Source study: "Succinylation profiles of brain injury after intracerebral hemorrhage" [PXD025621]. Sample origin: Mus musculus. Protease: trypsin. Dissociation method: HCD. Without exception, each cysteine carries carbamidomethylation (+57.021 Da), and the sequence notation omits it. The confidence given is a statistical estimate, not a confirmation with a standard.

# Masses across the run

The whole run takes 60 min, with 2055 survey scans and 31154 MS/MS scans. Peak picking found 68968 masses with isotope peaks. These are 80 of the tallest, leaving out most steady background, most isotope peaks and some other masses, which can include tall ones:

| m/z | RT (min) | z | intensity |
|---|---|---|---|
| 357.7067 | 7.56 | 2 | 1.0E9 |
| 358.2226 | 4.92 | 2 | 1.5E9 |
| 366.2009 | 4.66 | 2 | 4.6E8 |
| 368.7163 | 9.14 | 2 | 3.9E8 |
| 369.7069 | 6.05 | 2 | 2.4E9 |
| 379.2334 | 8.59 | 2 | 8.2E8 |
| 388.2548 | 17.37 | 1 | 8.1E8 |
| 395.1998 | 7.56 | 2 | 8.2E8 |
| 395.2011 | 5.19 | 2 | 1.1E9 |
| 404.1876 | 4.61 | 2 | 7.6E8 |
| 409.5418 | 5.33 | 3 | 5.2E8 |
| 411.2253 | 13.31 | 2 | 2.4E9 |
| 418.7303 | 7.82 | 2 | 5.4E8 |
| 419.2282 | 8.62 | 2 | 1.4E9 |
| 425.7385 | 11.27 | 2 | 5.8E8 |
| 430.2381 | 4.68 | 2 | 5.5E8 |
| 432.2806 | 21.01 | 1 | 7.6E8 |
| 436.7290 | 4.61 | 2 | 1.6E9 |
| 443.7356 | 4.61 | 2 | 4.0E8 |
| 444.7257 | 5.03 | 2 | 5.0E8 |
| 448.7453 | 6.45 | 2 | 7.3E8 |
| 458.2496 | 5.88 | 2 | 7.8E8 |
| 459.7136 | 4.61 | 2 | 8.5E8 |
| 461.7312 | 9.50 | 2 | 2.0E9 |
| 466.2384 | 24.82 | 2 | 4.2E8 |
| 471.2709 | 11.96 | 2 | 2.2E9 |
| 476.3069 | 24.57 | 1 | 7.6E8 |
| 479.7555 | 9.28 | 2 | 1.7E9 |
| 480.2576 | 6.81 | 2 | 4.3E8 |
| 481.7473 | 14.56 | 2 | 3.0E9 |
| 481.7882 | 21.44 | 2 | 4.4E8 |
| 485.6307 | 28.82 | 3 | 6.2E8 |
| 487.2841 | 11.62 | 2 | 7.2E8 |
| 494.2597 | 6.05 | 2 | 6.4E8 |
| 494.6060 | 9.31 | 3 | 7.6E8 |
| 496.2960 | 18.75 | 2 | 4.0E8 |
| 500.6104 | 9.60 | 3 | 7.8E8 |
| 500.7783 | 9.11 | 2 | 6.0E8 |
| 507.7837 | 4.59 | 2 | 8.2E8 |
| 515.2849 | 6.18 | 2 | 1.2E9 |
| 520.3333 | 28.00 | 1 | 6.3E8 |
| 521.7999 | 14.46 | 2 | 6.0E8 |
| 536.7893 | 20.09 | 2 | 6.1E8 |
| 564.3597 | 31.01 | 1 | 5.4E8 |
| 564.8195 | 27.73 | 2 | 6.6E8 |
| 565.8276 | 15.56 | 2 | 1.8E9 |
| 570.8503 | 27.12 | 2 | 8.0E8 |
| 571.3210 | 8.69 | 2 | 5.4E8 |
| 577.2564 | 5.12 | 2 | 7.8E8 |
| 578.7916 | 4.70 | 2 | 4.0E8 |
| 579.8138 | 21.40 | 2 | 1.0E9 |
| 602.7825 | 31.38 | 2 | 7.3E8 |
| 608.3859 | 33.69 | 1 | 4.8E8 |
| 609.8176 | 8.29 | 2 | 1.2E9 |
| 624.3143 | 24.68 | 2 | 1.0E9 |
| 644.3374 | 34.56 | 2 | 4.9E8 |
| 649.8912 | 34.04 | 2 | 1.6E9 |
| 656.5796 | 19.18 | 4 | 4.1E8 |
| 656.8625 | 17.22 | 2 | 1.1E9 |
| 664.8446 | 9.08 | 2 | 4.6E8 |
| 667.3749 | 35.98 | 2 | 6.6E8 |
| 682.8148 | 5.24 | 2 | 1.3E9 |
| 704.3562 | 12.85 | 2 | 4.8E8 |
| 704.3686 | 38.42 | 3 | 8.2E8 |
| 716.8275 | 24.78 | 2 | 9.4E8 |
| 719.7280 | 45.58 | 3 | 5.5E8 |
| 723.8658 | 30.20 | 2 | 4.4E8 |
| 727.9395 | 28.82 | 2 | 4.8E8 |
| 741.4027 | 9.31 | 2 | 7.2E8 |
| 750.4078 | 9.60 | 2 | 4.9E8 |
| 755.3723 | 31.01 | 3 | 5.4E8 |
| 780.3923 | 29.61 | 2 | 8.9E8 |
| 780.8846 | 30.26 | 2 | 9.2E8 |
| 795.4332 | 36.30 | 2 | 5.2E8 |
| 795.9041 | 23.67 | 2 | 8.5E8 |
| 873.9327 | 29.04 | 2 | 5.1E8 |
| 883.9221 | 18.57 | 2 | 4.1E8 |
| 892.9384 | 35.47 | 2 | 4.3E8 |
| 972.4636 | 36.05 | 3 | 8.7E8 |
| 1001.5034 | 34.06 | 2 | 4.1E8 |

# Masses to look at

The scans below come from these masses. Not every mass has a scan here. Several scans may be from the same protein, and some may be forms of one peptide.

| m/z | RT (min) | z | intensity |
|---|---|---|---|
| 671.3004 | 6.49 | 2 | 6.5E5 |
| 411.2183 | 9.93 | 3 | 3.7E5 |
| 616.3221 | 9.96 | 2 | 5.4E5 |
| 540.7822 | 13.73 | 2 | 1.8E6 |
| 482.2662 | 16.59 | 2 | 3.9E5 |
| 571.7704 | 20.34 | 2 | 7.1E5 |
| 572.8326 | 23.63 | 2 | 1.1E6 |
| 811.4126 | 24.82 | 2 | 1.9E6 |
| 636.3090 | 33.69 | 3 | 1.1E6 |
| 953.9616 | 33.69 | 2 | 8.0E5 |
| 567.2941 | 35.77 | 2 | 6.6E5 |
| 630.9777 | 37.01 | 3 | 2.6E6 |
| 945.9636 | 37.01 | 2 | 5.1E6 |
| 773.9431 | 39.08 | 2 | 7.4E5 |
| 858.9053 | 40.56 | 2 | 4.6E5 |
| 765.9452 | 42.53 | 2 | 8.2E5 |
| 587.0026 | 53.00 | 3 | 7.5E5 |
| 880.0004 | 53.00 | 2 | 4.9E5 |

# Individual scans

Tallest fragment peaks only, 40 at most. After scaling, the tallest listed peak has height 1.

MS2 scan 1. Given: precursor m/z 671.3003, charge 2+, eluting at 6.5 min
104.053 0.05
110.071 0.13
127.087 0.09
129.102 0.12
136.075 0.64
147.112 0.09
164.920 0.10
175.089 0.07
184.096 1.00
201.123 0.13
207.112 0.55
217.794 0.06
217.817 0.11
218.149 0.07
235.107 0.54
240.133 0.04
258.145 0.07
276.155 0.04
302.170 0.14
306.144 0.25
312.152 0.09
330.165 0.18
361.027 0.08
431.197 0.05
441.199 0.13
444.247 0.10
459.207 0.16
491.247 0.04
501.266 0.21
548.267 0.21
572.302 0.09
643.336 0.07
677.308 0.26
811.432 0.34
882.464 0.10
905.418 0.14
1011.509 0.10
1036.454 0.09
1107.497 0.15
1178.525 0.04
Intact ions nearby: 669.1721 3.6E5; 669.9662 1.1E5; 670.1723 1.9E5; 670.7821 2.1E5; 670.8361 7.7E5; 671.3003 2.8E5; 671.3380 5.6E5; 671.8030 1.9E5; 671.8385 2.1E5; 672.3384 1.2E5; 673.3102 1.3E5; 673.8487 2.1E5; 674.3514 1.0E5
Candidate sequences:
1) YAAMK(succ)EGSQEK (99%)
From: Corrinoid adenosyltransferase MMAB (Mmab, Q9D273)
Explained peaks: immonium Y at 136.075, a2 at 207.112, b2 at 235.107, y6 at 677.308, b3 at 306.144, y5 at 548.267, y9 at 1107.497, y7 at 905.418, y1-18 at 129.102, y1 at 147.112, y8 at 1036.454, y2-18 at 258.145, immonium M at 104.053, AMK(succ) internal at 431.197, y2 at 276.155, y10 at 1178.525, y4 at 491.247

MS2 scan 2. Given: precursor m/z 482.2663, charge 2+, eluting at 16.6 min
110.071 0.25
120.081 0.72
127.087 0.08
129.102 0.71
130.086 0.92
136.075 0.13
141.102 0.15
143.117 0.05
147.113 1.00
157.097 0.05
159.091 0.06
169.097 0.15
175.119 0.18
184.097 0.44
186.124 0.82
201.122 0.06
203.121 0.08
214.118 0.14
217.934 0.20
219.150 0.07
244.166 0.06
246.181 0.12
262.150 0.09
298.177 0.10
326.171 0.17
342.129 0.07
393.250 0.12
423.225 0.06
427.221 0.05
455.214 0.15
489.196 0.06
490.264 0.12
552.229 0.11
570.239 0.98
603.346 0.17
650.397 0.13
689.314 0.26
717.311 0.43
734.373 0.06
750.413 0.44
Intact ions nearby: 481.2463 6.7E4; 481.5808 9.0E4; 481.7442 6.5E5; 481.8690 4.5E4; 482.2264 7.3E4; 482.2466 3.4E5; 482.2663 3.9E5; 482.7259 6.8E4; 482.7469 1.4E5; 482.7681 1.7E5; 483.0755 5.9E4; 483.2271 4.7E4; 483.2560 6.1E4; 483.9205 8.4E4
Candidate sequences:
1) NVFLK(succ)SR (75%)
From: Cytochrome c oxidase subunit 6A1, mitochondrial (Cox6a1, P43024), if the peptide is right
Explained peaks: a2 at 186.124, immonium F at 120.081, y5 at 750.413, y1 at 175.119, y4 at 603.346, b2 at 214.118, y3 at 490.264, y2 at 262.150

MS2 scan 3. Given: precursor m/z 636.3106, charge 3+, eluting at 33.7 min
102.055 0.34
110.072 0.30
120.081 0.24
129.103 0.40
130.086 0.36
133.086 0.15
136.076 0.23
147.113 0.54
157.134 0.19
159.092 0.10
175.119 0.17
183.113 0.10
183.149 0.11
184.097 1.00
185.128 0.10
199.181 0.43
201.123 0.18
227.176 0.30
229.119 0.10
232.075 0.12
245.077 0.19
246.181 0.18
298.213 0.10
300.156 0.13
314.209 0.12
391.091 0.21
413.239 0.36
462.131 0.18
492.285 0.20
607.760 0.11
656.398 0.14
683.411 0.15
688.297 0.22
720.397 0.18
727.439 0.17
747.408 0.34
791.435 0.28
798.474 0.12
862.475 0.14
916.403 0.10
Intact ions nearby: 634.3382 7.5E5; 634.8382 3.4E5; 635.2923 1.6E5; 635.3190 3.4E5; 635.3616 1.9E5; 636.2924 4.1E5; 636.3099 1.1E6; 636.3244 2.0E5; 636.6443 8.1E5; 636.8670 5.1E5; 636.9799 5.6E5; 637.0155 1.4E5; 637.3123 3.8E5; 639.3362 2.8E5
Candidate sequences:
1) ILACDDLDEAAK(succ)M(ox)VVK (99%)
From: Succinate--CoA ligase [ADP-forming] subunit beta, mitochondrial (Sucla2, Q9Z2I9)
Explained peaks: y1 at 147.113, a2 at 199.181, y1-18 at 129.103, y1-17 at 130.086, immonium E at 102.055, b2 at 227.176, y6 at 791.435, b6 at 688.297, CDD internal at 391.091, y4 at 492.285, ACDD internal at 462.131, y2 at 246.181, y5 at 720.397, y6-64 at 727.439, y7 at 862.475, y5-64 at 656.398, y7-64 at 798.474, b8 at 916.403, b3 at 298.213

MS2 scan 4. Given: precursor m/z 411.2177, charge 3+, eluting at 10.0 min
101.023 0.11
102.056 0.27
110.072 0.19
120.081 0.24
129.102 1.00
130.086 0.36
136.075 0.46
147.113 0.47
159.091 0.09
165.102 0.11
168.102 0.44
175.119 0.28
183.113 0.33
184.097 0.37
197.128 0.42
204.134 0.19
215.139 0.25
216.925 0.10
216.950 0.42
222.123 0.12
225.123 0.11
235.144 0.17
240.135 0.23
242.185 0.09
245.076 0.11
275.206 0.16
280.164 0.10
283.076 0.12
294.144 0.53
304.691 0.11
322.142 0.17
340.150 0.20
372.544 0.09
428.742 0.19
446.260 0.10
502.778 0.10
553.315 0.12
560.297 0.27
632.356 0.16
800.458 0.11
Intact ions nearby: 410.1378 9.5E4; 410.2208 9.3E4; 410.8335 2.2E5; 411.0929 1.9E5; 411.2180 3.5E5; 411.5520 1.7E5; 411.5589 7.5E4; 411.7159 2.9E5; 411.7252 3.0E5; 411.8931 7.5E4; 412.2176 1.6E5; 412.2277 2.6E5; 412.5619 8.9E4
Candidate sequences:
1) EK(succ)ELDELKK (90%)
From: Sodium/potassium-transporting ATPase subunit alpha-2 (Atp1a2, Q6PIE5)
Explained peaks: y1-18 at 129.102, y1 at 147.113, y1-17 at 130.086, a1 at 102.056, b2-18 at 340.150, y7-18(2+) at 428.742, y5 at 632.356, y2 at 275.206

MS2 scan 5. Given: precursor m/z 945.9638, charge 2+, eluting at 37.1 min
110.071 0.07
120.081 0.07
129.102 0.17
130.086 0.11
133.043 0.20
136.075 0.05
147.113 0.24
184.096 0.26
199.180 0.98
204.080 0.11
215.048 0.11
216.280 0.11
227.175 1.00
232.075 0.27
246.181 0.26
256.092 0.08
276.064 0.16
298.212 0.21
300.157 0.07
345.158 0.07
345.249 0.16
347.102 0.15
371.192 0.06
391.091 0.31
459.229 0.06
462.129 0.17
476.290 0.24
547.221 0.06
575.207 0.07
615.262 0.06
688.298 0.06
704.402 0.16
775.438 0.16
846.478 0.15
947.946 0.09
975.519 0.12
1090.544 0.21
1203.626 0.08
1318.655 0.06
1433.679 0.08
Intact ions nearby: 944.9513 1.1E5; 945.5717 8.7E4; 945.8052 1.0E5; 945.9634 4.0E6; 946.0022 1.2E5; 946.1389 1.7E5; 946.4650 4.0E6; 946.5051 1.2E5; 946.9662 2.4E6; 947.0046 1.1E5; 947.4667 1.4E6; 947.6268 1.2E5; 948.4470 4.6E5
Against scan 3, this peptide measures about 16.00 Da lighter. Recurring here: scan 3's b2, b3, b6, y1 and y2. Moved by the same mass: scan 3's y4 to 476.290, y5 to 704.402, y6 to 775.438, y7 to 846.478.
Candidate sequences:
1) ILACDDLDEAAK(succ)MVVK (99%)
From: Succinate--CoA ligase [ADP-forming] subunit beta, mitochondrial (Sucla2, Q9Z2I9)
Explained peaks: b2 at 227.175, a2 at 199.180, CDD internal at 391.091, AC internal at 232.075, y2 at 246.181, y4 at 476.290, y1 at 147.113, y9 at 1090.544, b3 at 298.212, immonium C(cam) at 133.043, ACDD internal at 462.129, y1-18 at 129.102, y6 at 775.438, CD internal at 276.064, y3 at 345.249, y5 at 704.402, y7 at 846.478, ACD internal at 347.102, y8 at 975.519, y1-17 at 130.086, AC-28 internal at 204.080, y12 at 1433.679, y10 at 1203.626, AK(succ) internal at 300.157, LAC internal at 345.158, AAK(succ) internal at 371.192, y11 at 1318.655, b6 at 688.298, K(succ)MV internal at 459.229

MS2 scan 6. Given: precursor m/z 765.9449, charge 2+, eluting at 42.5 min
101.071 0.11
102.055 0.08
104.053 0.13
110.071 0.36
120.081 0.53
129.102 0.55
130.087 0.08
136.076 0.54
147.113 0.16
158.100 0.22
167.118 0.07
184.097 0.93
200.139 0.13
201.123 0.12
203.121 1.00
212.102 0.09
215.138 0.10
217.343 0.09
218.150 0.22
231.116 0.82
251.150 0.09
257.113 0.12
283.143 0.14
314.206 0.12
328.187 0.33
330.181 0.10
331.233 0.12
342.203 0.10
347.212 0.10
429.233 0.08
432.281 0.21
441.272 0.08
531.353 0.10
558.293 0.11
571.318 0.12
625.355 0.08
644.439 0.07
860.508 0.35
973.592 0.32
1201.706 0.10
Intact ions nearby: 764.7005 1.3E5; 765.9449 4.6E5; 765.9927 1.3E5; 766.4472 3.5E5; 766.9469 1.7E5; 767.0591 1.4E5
Candidate sequences:
1) MVVK(succ)LSEIVTLAK (99%)
From: Succinate--CoA ligase [ADP-forming] subunit beta, mitochondrial (Sucla2, Q9Z2I9)
Explained peaks: a2 at 203.121, b2 at 231.116, y1-18 at 129.102, y8 at 860.508, VK(succ) internal at 328.187, y9 at 973.592, y2 at 218.150, y4 at 432.281, y1 at 147.113, immonium M at 104.053, y2-18 at 200.139, y3 at 331.233, y3-17 at 314.206, y2-17 at 201.123, b4 at 558.293, b3 at 330.181, y5 at 531.353, K(succ)L internal at 342.203, y10 at 1201.706, TL internal at 215.138, y1-17 at 130.087, VK(succ)L internal at 441.272, K(succ)LS internal at 429.233, immonium E at 102.055, y6 at 644.439

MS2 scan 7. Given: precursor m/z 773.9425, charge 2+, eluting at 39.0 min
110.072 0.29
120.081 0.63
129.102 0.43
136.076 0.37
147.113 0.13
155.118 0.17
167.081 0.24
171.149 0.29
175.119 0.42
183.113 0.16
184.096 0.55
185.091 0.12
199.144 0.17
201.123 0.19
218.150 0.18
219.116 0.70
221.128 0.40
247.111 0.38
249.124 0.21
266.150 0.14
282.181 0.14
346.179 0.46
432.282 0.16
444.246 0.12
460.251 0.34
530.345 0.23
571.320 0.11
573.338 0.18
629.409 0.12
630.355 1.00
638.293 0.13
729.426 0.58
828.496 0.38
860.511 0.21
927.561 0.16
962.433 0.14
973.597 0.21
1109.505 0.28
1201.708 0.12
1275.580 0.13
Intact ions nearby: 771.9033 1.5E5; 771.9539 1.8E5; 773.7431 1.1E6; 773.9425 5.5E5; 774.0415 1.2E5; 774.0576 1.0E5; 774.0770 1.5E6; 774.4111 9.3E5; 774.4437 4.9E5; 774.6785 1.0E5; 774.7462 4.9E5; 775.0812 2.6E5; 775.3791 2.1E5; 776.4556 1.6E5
Relative to scan 6, this peptide measures about 16.00 Da heavier. Recurring here: scan 6's y1, y2, y4, y8, y9 and y10. Shifted by that mass: that scan's b2 to 247.111, b3 to 346.179.
Candidate sequences:
1) M(ox)VVK(succ)LSEIVTLAK (99%)
From: Succinate--CoA ligase [ADP-forming] subunit beta, mitochondrial (Sucla2, Q9Z2I9)
Explained peaks: a2 at 219.116, b3 at 346.179, y1-18 at 129.102, b2 at 247.111, y8 at 860.511, y9 at 973.597, y2-17 at 201.123, y2 at 218.150, y4 at 432.282, b2-64 at 183.113, b3-64 at 282.181, y1 at 147.113, y10 at 1201.708

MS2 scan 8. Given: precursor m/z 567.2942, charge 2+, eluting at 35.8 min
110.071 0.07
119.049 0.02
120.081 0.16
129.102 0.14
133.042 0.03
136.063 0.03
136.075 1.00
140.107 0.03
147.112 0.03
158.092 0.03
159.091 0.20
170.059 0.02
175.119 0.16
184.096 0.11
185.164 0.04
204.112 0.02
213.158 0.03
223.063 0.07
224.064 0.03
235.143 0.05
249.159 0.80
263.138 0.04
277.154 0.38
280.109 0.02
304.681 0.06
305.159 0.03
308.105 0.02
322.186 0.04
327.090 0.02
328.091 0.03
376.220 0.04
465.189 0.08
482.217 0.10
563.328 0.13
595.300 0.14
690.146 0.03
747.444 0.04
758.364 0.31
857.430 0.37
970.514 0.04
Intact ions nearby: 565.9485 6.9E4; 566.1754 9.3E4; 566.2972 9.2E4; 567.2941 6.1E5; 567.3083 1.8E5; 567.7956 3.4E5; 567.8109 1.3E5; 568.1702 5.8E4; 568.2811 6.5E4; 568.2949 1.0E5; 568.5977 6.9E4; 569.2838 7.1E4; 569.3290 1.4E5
Candidate sequences:
1) YLVYICFR (99%)
From: NACHT and WD repeat domain-containing protein 2 (Nwd2, Q6P5U7)
Explained peaks: immonium Y at 136.075, a2 at 249.159, b2 at 277.154, y6 at 857.430, y5 at 758.364, immonium F at 120.081, y1 at 175.119, y4 at 595.300, y3 at 482.217, y3-17 at 465.189, VY-28 internal at 235.143, LV-28 internal at 185.164, y2 at 322.186, b3 at 376.220, y7 at 970.514, VY internal at 263.138, y1-17 at 158.092, y2-17 at 305.159, LV internal at 213.158, immonium C(cam) at 133.042, CF-28 internal at 280.109, CF internal at 308.105

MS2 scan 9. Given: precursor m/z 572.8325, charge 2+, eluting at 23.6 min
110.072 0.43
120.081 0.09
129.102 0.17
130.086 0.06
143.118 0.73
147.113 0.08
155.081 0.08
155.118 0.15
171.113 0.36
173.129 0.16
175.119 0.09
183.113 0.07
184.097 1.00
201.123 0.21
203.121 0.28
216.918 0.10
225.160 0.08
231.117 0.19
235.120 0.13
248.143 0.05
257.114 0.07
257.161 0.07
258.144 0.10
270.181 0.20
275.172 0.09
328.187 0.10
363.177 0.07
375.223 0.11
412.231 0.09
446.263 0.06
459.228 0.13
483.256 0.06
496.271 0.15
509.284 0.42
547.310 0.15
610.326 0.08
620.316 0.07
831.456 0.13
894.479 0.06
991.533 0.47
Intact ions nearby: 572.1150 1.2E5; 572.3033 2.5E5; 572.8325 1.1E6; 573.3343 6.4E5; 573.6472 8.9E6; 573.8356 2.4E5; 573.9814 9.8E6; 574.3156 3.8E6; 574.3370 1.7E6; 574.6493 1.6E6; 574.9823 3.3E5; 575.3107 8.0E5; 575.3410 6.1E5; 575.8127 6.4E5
Candidate sequences:
1) LSIGNITAK(succ)K (90%)
From: Adaptin ear-binding coat-associated protein 1 (Necap1, Q9CR95)
Explained peaks: b2 at 201.123, y1-18 at 129.102, a2 at 173.129, y4 at 547.310, y7 at 831.456, y2 at 375.223, y1 at 147.113, b2-18 at 183.113, y3 at 446.263, y1-17 at 130.086

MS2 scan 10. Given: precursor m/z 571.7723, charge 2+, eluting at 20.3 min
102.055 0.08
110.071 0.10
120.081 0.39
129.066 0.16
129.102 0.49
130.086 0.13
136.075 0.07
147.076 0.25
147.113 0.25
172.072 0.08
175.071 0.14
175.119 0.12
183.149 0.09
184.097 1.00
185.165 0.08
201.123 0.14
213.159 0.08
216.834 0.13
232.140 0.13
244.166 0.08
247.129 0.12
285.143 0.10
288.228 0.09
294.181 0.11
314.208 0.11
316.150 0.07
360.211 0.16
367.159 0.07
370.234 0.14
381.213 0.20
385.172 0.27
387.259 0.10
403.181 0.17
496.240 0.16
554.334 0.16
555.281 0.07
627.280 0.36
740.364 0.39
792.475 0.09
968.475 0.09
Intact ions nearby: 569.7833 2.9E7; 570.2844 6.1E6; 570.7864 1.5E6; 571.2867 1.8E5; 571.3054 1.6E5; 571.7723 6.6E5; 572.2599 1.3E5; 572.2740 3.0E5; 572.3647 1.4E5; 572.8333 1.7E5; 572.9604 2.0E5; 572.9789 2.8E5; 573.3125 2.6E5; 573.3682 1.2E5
Candidate sequences:
1) SSK(succ)IMDSFK (99%)
From: Sodium/potassium-transporting ATPase subunit alpha-2 (Atp1a2, Q6PIE5)
Explained peaks: y1-18 at 129.102, immonium F at 120.081, y6 at 740.364, y5 at 627.280, b3-18 at 385.172, y1 at 147.113, a2 at 147.076, y3 at 381.213, b3 at 403.181, y4 at 496.240, b2 at 175.071, y1-17 at 130.086, y2 at 294.181, y7 at 968.475, SK(succ) internal at 316.150

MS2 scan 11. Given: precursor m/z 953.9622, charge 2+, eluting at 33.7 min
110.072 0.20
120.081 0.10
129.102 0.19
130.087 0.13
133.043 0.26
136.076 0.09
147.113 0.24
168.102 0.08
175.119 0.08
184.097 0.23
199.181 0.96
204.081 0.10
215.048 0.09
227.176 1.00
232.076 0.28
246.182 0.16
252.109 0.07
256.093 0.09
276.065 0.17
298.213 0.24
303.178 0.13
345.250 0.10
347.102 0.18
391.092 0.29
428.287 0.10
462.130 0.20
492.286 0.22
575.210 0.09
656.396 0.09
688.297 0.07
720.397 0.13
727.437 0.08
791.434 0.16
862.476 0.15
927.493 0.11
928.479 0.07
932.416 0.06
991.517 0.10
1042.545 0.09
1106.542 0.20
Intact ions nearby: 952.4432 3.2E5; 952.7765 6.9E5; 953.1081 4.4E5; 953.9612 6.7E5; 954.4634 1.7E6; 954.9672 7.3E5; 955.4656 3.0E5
The same neutral mass as scan 3, at another charge and at about the same time. The peaks in common include that scan's b3, b6, y1, y2, y4, y5, y6 and y7.
Candidate sequences:
1) ILACDDLDEAAK(succ)M(ox)VVK (99%)
From: Succinate--CoA ligase [ADP-forming] subunit beta, mitochondrial (Sucla2, Q9Z2I9)
Explained peaks: b2 at 227.176, a2 at 199.181, CDD internal at 391.092, AC internal at 232.076, immonium C(cam) at 133.043, y1 at 147.113, b3 at 298.213, y4 at 492.286, y9 at 1106.542, ACDD internal at 462.130, y1-18 at 129.102, ACD internal at 347.102, CD internal at 276.065, y2 at 246.182, y6 at 791.434, y7 at 862.476, y1-17 at 130.087, y5 at 720.397, AC-28 internal at 204.081, y3 at 345.250, y8 at 991.517, y4-64 at 428.287, y9-64 at 1042.545, y5-64 at 656.396, y6-64 at 727.437, b6 at 688.297

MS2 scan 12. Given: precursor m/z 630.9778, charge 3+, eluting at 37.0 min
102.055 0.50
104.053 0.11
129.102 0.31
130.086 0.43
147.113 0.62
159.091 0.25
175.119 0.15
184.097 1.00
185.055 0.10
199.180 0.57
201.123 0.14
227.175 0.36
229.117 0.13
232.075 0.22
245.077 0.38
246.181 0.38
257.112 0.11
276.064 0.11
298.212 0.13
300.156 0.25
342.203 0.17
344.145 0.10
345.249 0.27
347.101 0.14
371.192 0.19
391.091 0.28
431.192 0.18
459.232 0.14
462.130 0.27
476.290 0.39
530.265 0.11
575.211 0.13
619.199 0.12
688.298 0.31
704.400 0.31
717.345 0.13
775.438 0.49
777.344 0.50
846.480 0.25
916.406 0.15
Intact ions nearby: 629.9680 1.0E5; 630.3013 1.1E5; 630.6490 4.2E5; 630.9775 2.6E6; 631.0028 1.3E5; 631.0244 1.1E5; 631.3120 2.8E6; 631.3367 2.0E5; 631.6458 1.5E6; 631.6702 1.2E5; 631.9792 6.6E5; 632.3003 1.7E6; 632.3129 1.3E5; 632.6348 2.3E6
Same neutral mass as scan 5, at another charge and at about the same time. The peaks in common include scan 5's b6, y1, y2, y3, y4, y5, y6 and y7.
Candidate sequences:
1) ILACDDLDEAAK(succ)MVVK (99%)
From: Succinate--CoA ligase [ADP-forming] subunit beta, mitochondrial (Sucla2, Q9Z2I9)
Explained peaks: y1 at 147.113, a2 at 199.180, immonium E at 102.055, y6 at 775.438, y1-17 at 130.086, y4 at 476.290, DE internal at 245.077, y2 at 246.181, b2 at 227.175, y5 at 704.400, b6 at 688.298, y1-18 at 129.102, CDD internal at 391.091, ACDD internal at 462.130, y3 at 345.249, y7 at 846.480, AK(succ) internal at 300.156, AC internal at 232.075, AAK(succ) internal at 371.192, AK(succ)M internal at 431.192, b8 at 916.406, DL-28 internal at 201.123, ACD internal at 347.101, DL internal at 229.117, b3 at 298.212, y12(2+) at 717.345, immonium M at 104.053, CD internal at 276.064, AK(succ)MV internal at 530.265, DDL internal at 344.145

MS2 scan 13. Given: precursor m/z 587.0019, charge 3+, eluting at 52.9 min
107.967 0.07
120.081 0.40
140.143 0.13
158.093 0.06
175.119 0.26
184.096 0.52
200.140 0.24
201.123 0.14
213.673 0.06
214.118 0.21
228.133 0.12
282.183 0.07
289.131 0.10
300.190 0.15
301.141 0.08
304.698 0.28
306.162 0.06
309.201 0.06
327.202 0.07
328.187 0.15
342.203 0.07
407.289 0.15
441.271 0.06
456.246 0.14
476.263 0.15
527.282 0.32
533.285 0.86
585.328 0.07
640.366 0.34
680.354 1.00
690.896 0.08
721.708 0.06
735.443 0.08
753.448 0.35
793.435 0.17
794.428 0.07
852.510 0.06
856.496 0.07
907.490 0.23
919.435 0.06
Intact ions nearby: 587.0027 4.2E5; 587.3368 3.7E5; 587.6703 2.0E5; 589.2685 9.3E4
Candidate sequences:
1) K(succ)VQAILVNIFGGIMR (99%)
From: Succinate--CoA ligase [ADP-forming] subunit beta, mitochondrial (Sucla2, Q9Z2I9)
Explained peaks: y6 at 680.354, y5 at 533.285, immonium F at 120.081, b6 at 753.448, b5 at 640.366, b4 at 527.282, y1 at 175.119, VQ-28 internal at 200.140, y8 at 907.490, VN internal at 214.118, y7 at 793.435, b2 at 328.187, a2 at 300.190, y4 at 476.263, b3 at 456.246, a1 at 201.123, VQ internal at 228.133, y2-17 at 289.131, b6-18 at 735.443, LVN internal at 327.202, b7 at 852.510, y2 at 306.162, y1-17 at 158.093

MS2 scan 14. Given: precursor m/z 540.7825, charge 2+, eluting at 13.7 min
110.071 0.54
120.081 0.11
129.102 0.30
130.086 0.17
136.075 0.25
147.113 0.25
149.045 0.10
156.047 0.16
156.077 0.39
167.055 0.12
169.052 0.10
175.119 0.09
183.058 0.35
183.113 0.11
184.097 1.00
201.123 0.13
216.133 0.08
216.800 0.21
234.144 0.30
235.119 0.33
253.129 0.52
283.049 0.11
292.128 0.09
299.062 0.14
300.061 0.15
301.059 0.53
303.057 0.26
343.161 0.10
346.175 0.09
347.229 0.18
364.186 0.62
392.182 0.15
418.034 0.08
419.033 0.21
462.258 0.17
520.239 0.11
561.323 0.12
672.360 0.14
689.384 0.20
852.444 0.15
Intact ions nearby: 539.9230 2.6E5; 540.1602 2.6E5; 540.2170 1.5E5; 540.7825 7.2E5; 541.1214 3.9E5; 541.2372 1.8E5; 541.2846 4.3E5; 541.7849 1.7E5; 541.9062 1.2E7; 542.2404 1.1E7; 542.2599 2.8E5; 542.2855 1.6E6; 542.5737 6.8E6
Candidate sequences:
1) K(succ)YQVDLSK (99%)
From: Sodium/potassium-transporting ATPase subunit alpha-2 (Atp1a2, Q6PIE5)
Explained peaks: a2 at 364.186, y1-18 at 129.102, y2 at 234.144, immonium Y at 136.075, y1 at 147.113, y6 at 689.384, y3 at 347.229, y4 at 462.258, y1-17 at 130.086, y7 at 852.444, b2 at 392.182, y6-17 at 672.360, a1 at 201.123, y5 at 561.323, b3 at 520.239, QVD internal at 343.161, y2-18 at 216.133

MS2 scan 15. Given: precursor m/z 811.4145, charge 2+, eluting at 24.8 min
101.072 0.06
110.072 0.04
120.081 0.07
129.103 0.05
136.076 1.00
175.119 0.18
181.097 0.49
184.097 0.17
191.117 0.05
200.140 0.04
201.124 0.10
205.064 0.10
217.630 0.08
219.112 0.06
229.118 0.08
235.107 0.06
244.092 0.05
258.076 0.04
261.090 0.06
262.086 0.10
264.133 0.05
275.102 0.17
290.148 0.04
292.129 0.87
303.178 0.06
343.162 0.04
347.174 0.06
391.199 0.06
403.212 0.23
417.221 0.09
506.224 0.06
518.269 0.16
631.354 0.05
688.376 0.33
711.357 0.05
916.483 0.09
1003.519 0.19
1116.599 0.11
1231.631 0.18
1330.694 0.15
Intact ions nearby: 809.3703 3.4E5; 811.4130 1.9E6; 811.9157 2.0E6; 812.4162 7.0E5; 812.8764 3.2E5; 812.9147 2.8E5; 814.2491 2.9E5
Candidate sequences:
1) YQVDLSK(succ)GLTNQR (99%)
From: Sodium/potassium-transporting ATPase subunit alpha-2 (Atp1a2, Q6PIE5)
Explained peaks: immonium Y at 136.076, b2 at 292.129, y6 at 688.376, y8 at 1003.519, y1 at 175.119, y10 at 1231.631, b2-17 at 275.102, y4 at 518.269, y11 at 1330.694, y9 at 1116.599, LS internal at 201.124, y7 at 916.483, y3 at 417.221, DL internal at 229.118, immonium Q at 101.072, y2 at 303.178, b4 at 506.224, b3 at 391.199, y5 at 631.354, a2 at 264.133, QVD internal at 343.162

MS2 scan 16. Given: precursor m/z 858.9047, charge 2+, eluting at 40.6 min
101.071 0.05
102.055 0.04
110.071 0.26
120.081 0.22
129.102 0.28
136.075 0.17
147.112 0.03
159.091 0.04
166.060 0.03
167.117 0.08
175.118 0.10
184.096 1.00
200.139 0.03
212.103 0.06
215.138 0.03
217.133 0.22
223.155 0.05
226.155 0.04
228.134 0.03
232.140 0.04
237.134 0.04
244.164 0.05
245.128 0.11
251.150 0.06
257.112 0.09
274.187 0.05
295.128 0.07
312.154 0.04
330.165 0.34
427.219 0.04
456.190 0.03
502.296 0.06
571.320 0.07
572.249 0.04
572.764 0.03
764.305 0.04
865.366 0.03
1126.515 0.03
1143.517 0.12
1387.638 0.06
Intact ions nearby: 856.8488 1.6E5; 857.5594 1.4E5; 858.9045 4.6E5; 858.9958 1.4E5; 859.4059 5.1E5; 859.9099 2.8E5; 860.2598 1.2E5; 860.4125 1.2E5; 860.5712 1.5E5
Candidate sequences:
1) TK(succ)PFPWGDGNHTLF (40%)
From: Cytochrome c oxidase subunit 6A1, mitochondrial (Cox6a1, P43024), if the peptide is right
Explained peaks: b2 at 330.165, immonium H at 110.071, immonium F at 120.081, y10 at 1143.517, y12 at 1387.638, immonium W at 159.091, b2-18 at 312.154, b3 at 427.219, y10-17 at 1126.515, PWGD internal at 456.190

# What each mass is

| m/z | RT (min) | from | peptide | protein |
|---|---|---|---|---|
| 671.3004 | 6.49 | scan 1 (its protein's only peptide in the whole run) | YAAMK(succ)EGSQEK | Mmab (rests on one peptide) |
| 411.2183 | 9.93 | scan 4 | EK(succ)ELDELKK | Atp1a2 |
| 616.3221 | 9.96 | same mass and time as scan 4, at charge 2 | EK(succ)ELDELKK | Atp1a2 |
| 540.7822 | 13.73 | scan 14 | K(succ)YQVDLSK | Atp1a2 |
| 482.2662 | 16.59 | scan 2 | NVFLK(succ)SR (uncertain) | Cox6a1, if the peptide is right |
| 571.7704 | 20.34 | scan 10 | SSK(succ)IMDSFK | Atp1a2 |
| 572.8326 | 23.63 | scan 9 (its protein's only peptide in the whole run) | LSIGNITAK(succ)K | Necap1 (rests on one peptide) |
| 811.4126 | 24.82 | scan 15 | YQVDLSK(succ)GLTNQR | Atp1a2 |
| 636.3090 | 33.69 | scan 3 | ILACDDLDEAAK(succ)M(ox)VVK | Sucla2 |
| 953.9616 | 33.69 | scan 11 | ILACDDLDEAAK(succ)M(ox)VVK | Sucla2 |
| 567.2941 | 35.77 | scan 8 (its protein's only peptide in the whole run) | YLVYICFR | Nwd2 (rests on one peptide) |
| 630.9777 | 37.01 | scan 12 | ILACDDLDEAAK(succ)MVVK | Sucla2 |
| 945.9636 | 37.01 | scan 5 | ILACDDLDEAAK(succ)MVVK | Sucla2 |
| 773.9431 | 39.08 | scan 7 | M(ox)VVK(succ)LSEIVTLAK | Sucla2 |
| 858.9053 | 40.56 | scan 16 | TK(succ)PFPWGDGNHTLF (only a guess) | Cox6a1, if the peptide is right |
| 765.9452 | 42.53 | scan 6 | MVVK(succ)LSEIVTLAK | Sucla2 |
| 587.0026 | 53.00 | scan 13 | K(succ)VQAILVNIFGGIMR | Sucla2 |
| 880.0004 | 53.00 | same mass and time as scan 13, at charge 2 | K(succ)VQAILVNIFGGIMR | Sucla2 |

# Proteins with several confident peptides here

- Scans 3, 5, 6, 7, 11, 12 and 13: 3 peptides of Succinate--CoA ligase [ADP-forming] subunit beta, mitochondrial (Sucla2, Q9Z2I9). These scans cover residues 369-383 and 427-451 of its 463 residues.
- Scans 4, 10, 14 and 15: 4 peptides of Sodium/potassium-transporting ATPase subunit alpha-2 (Atp1a2, Q6PIE5). These scans cover residues 27-35, 52-65 and 152-160 of its 1020 residues.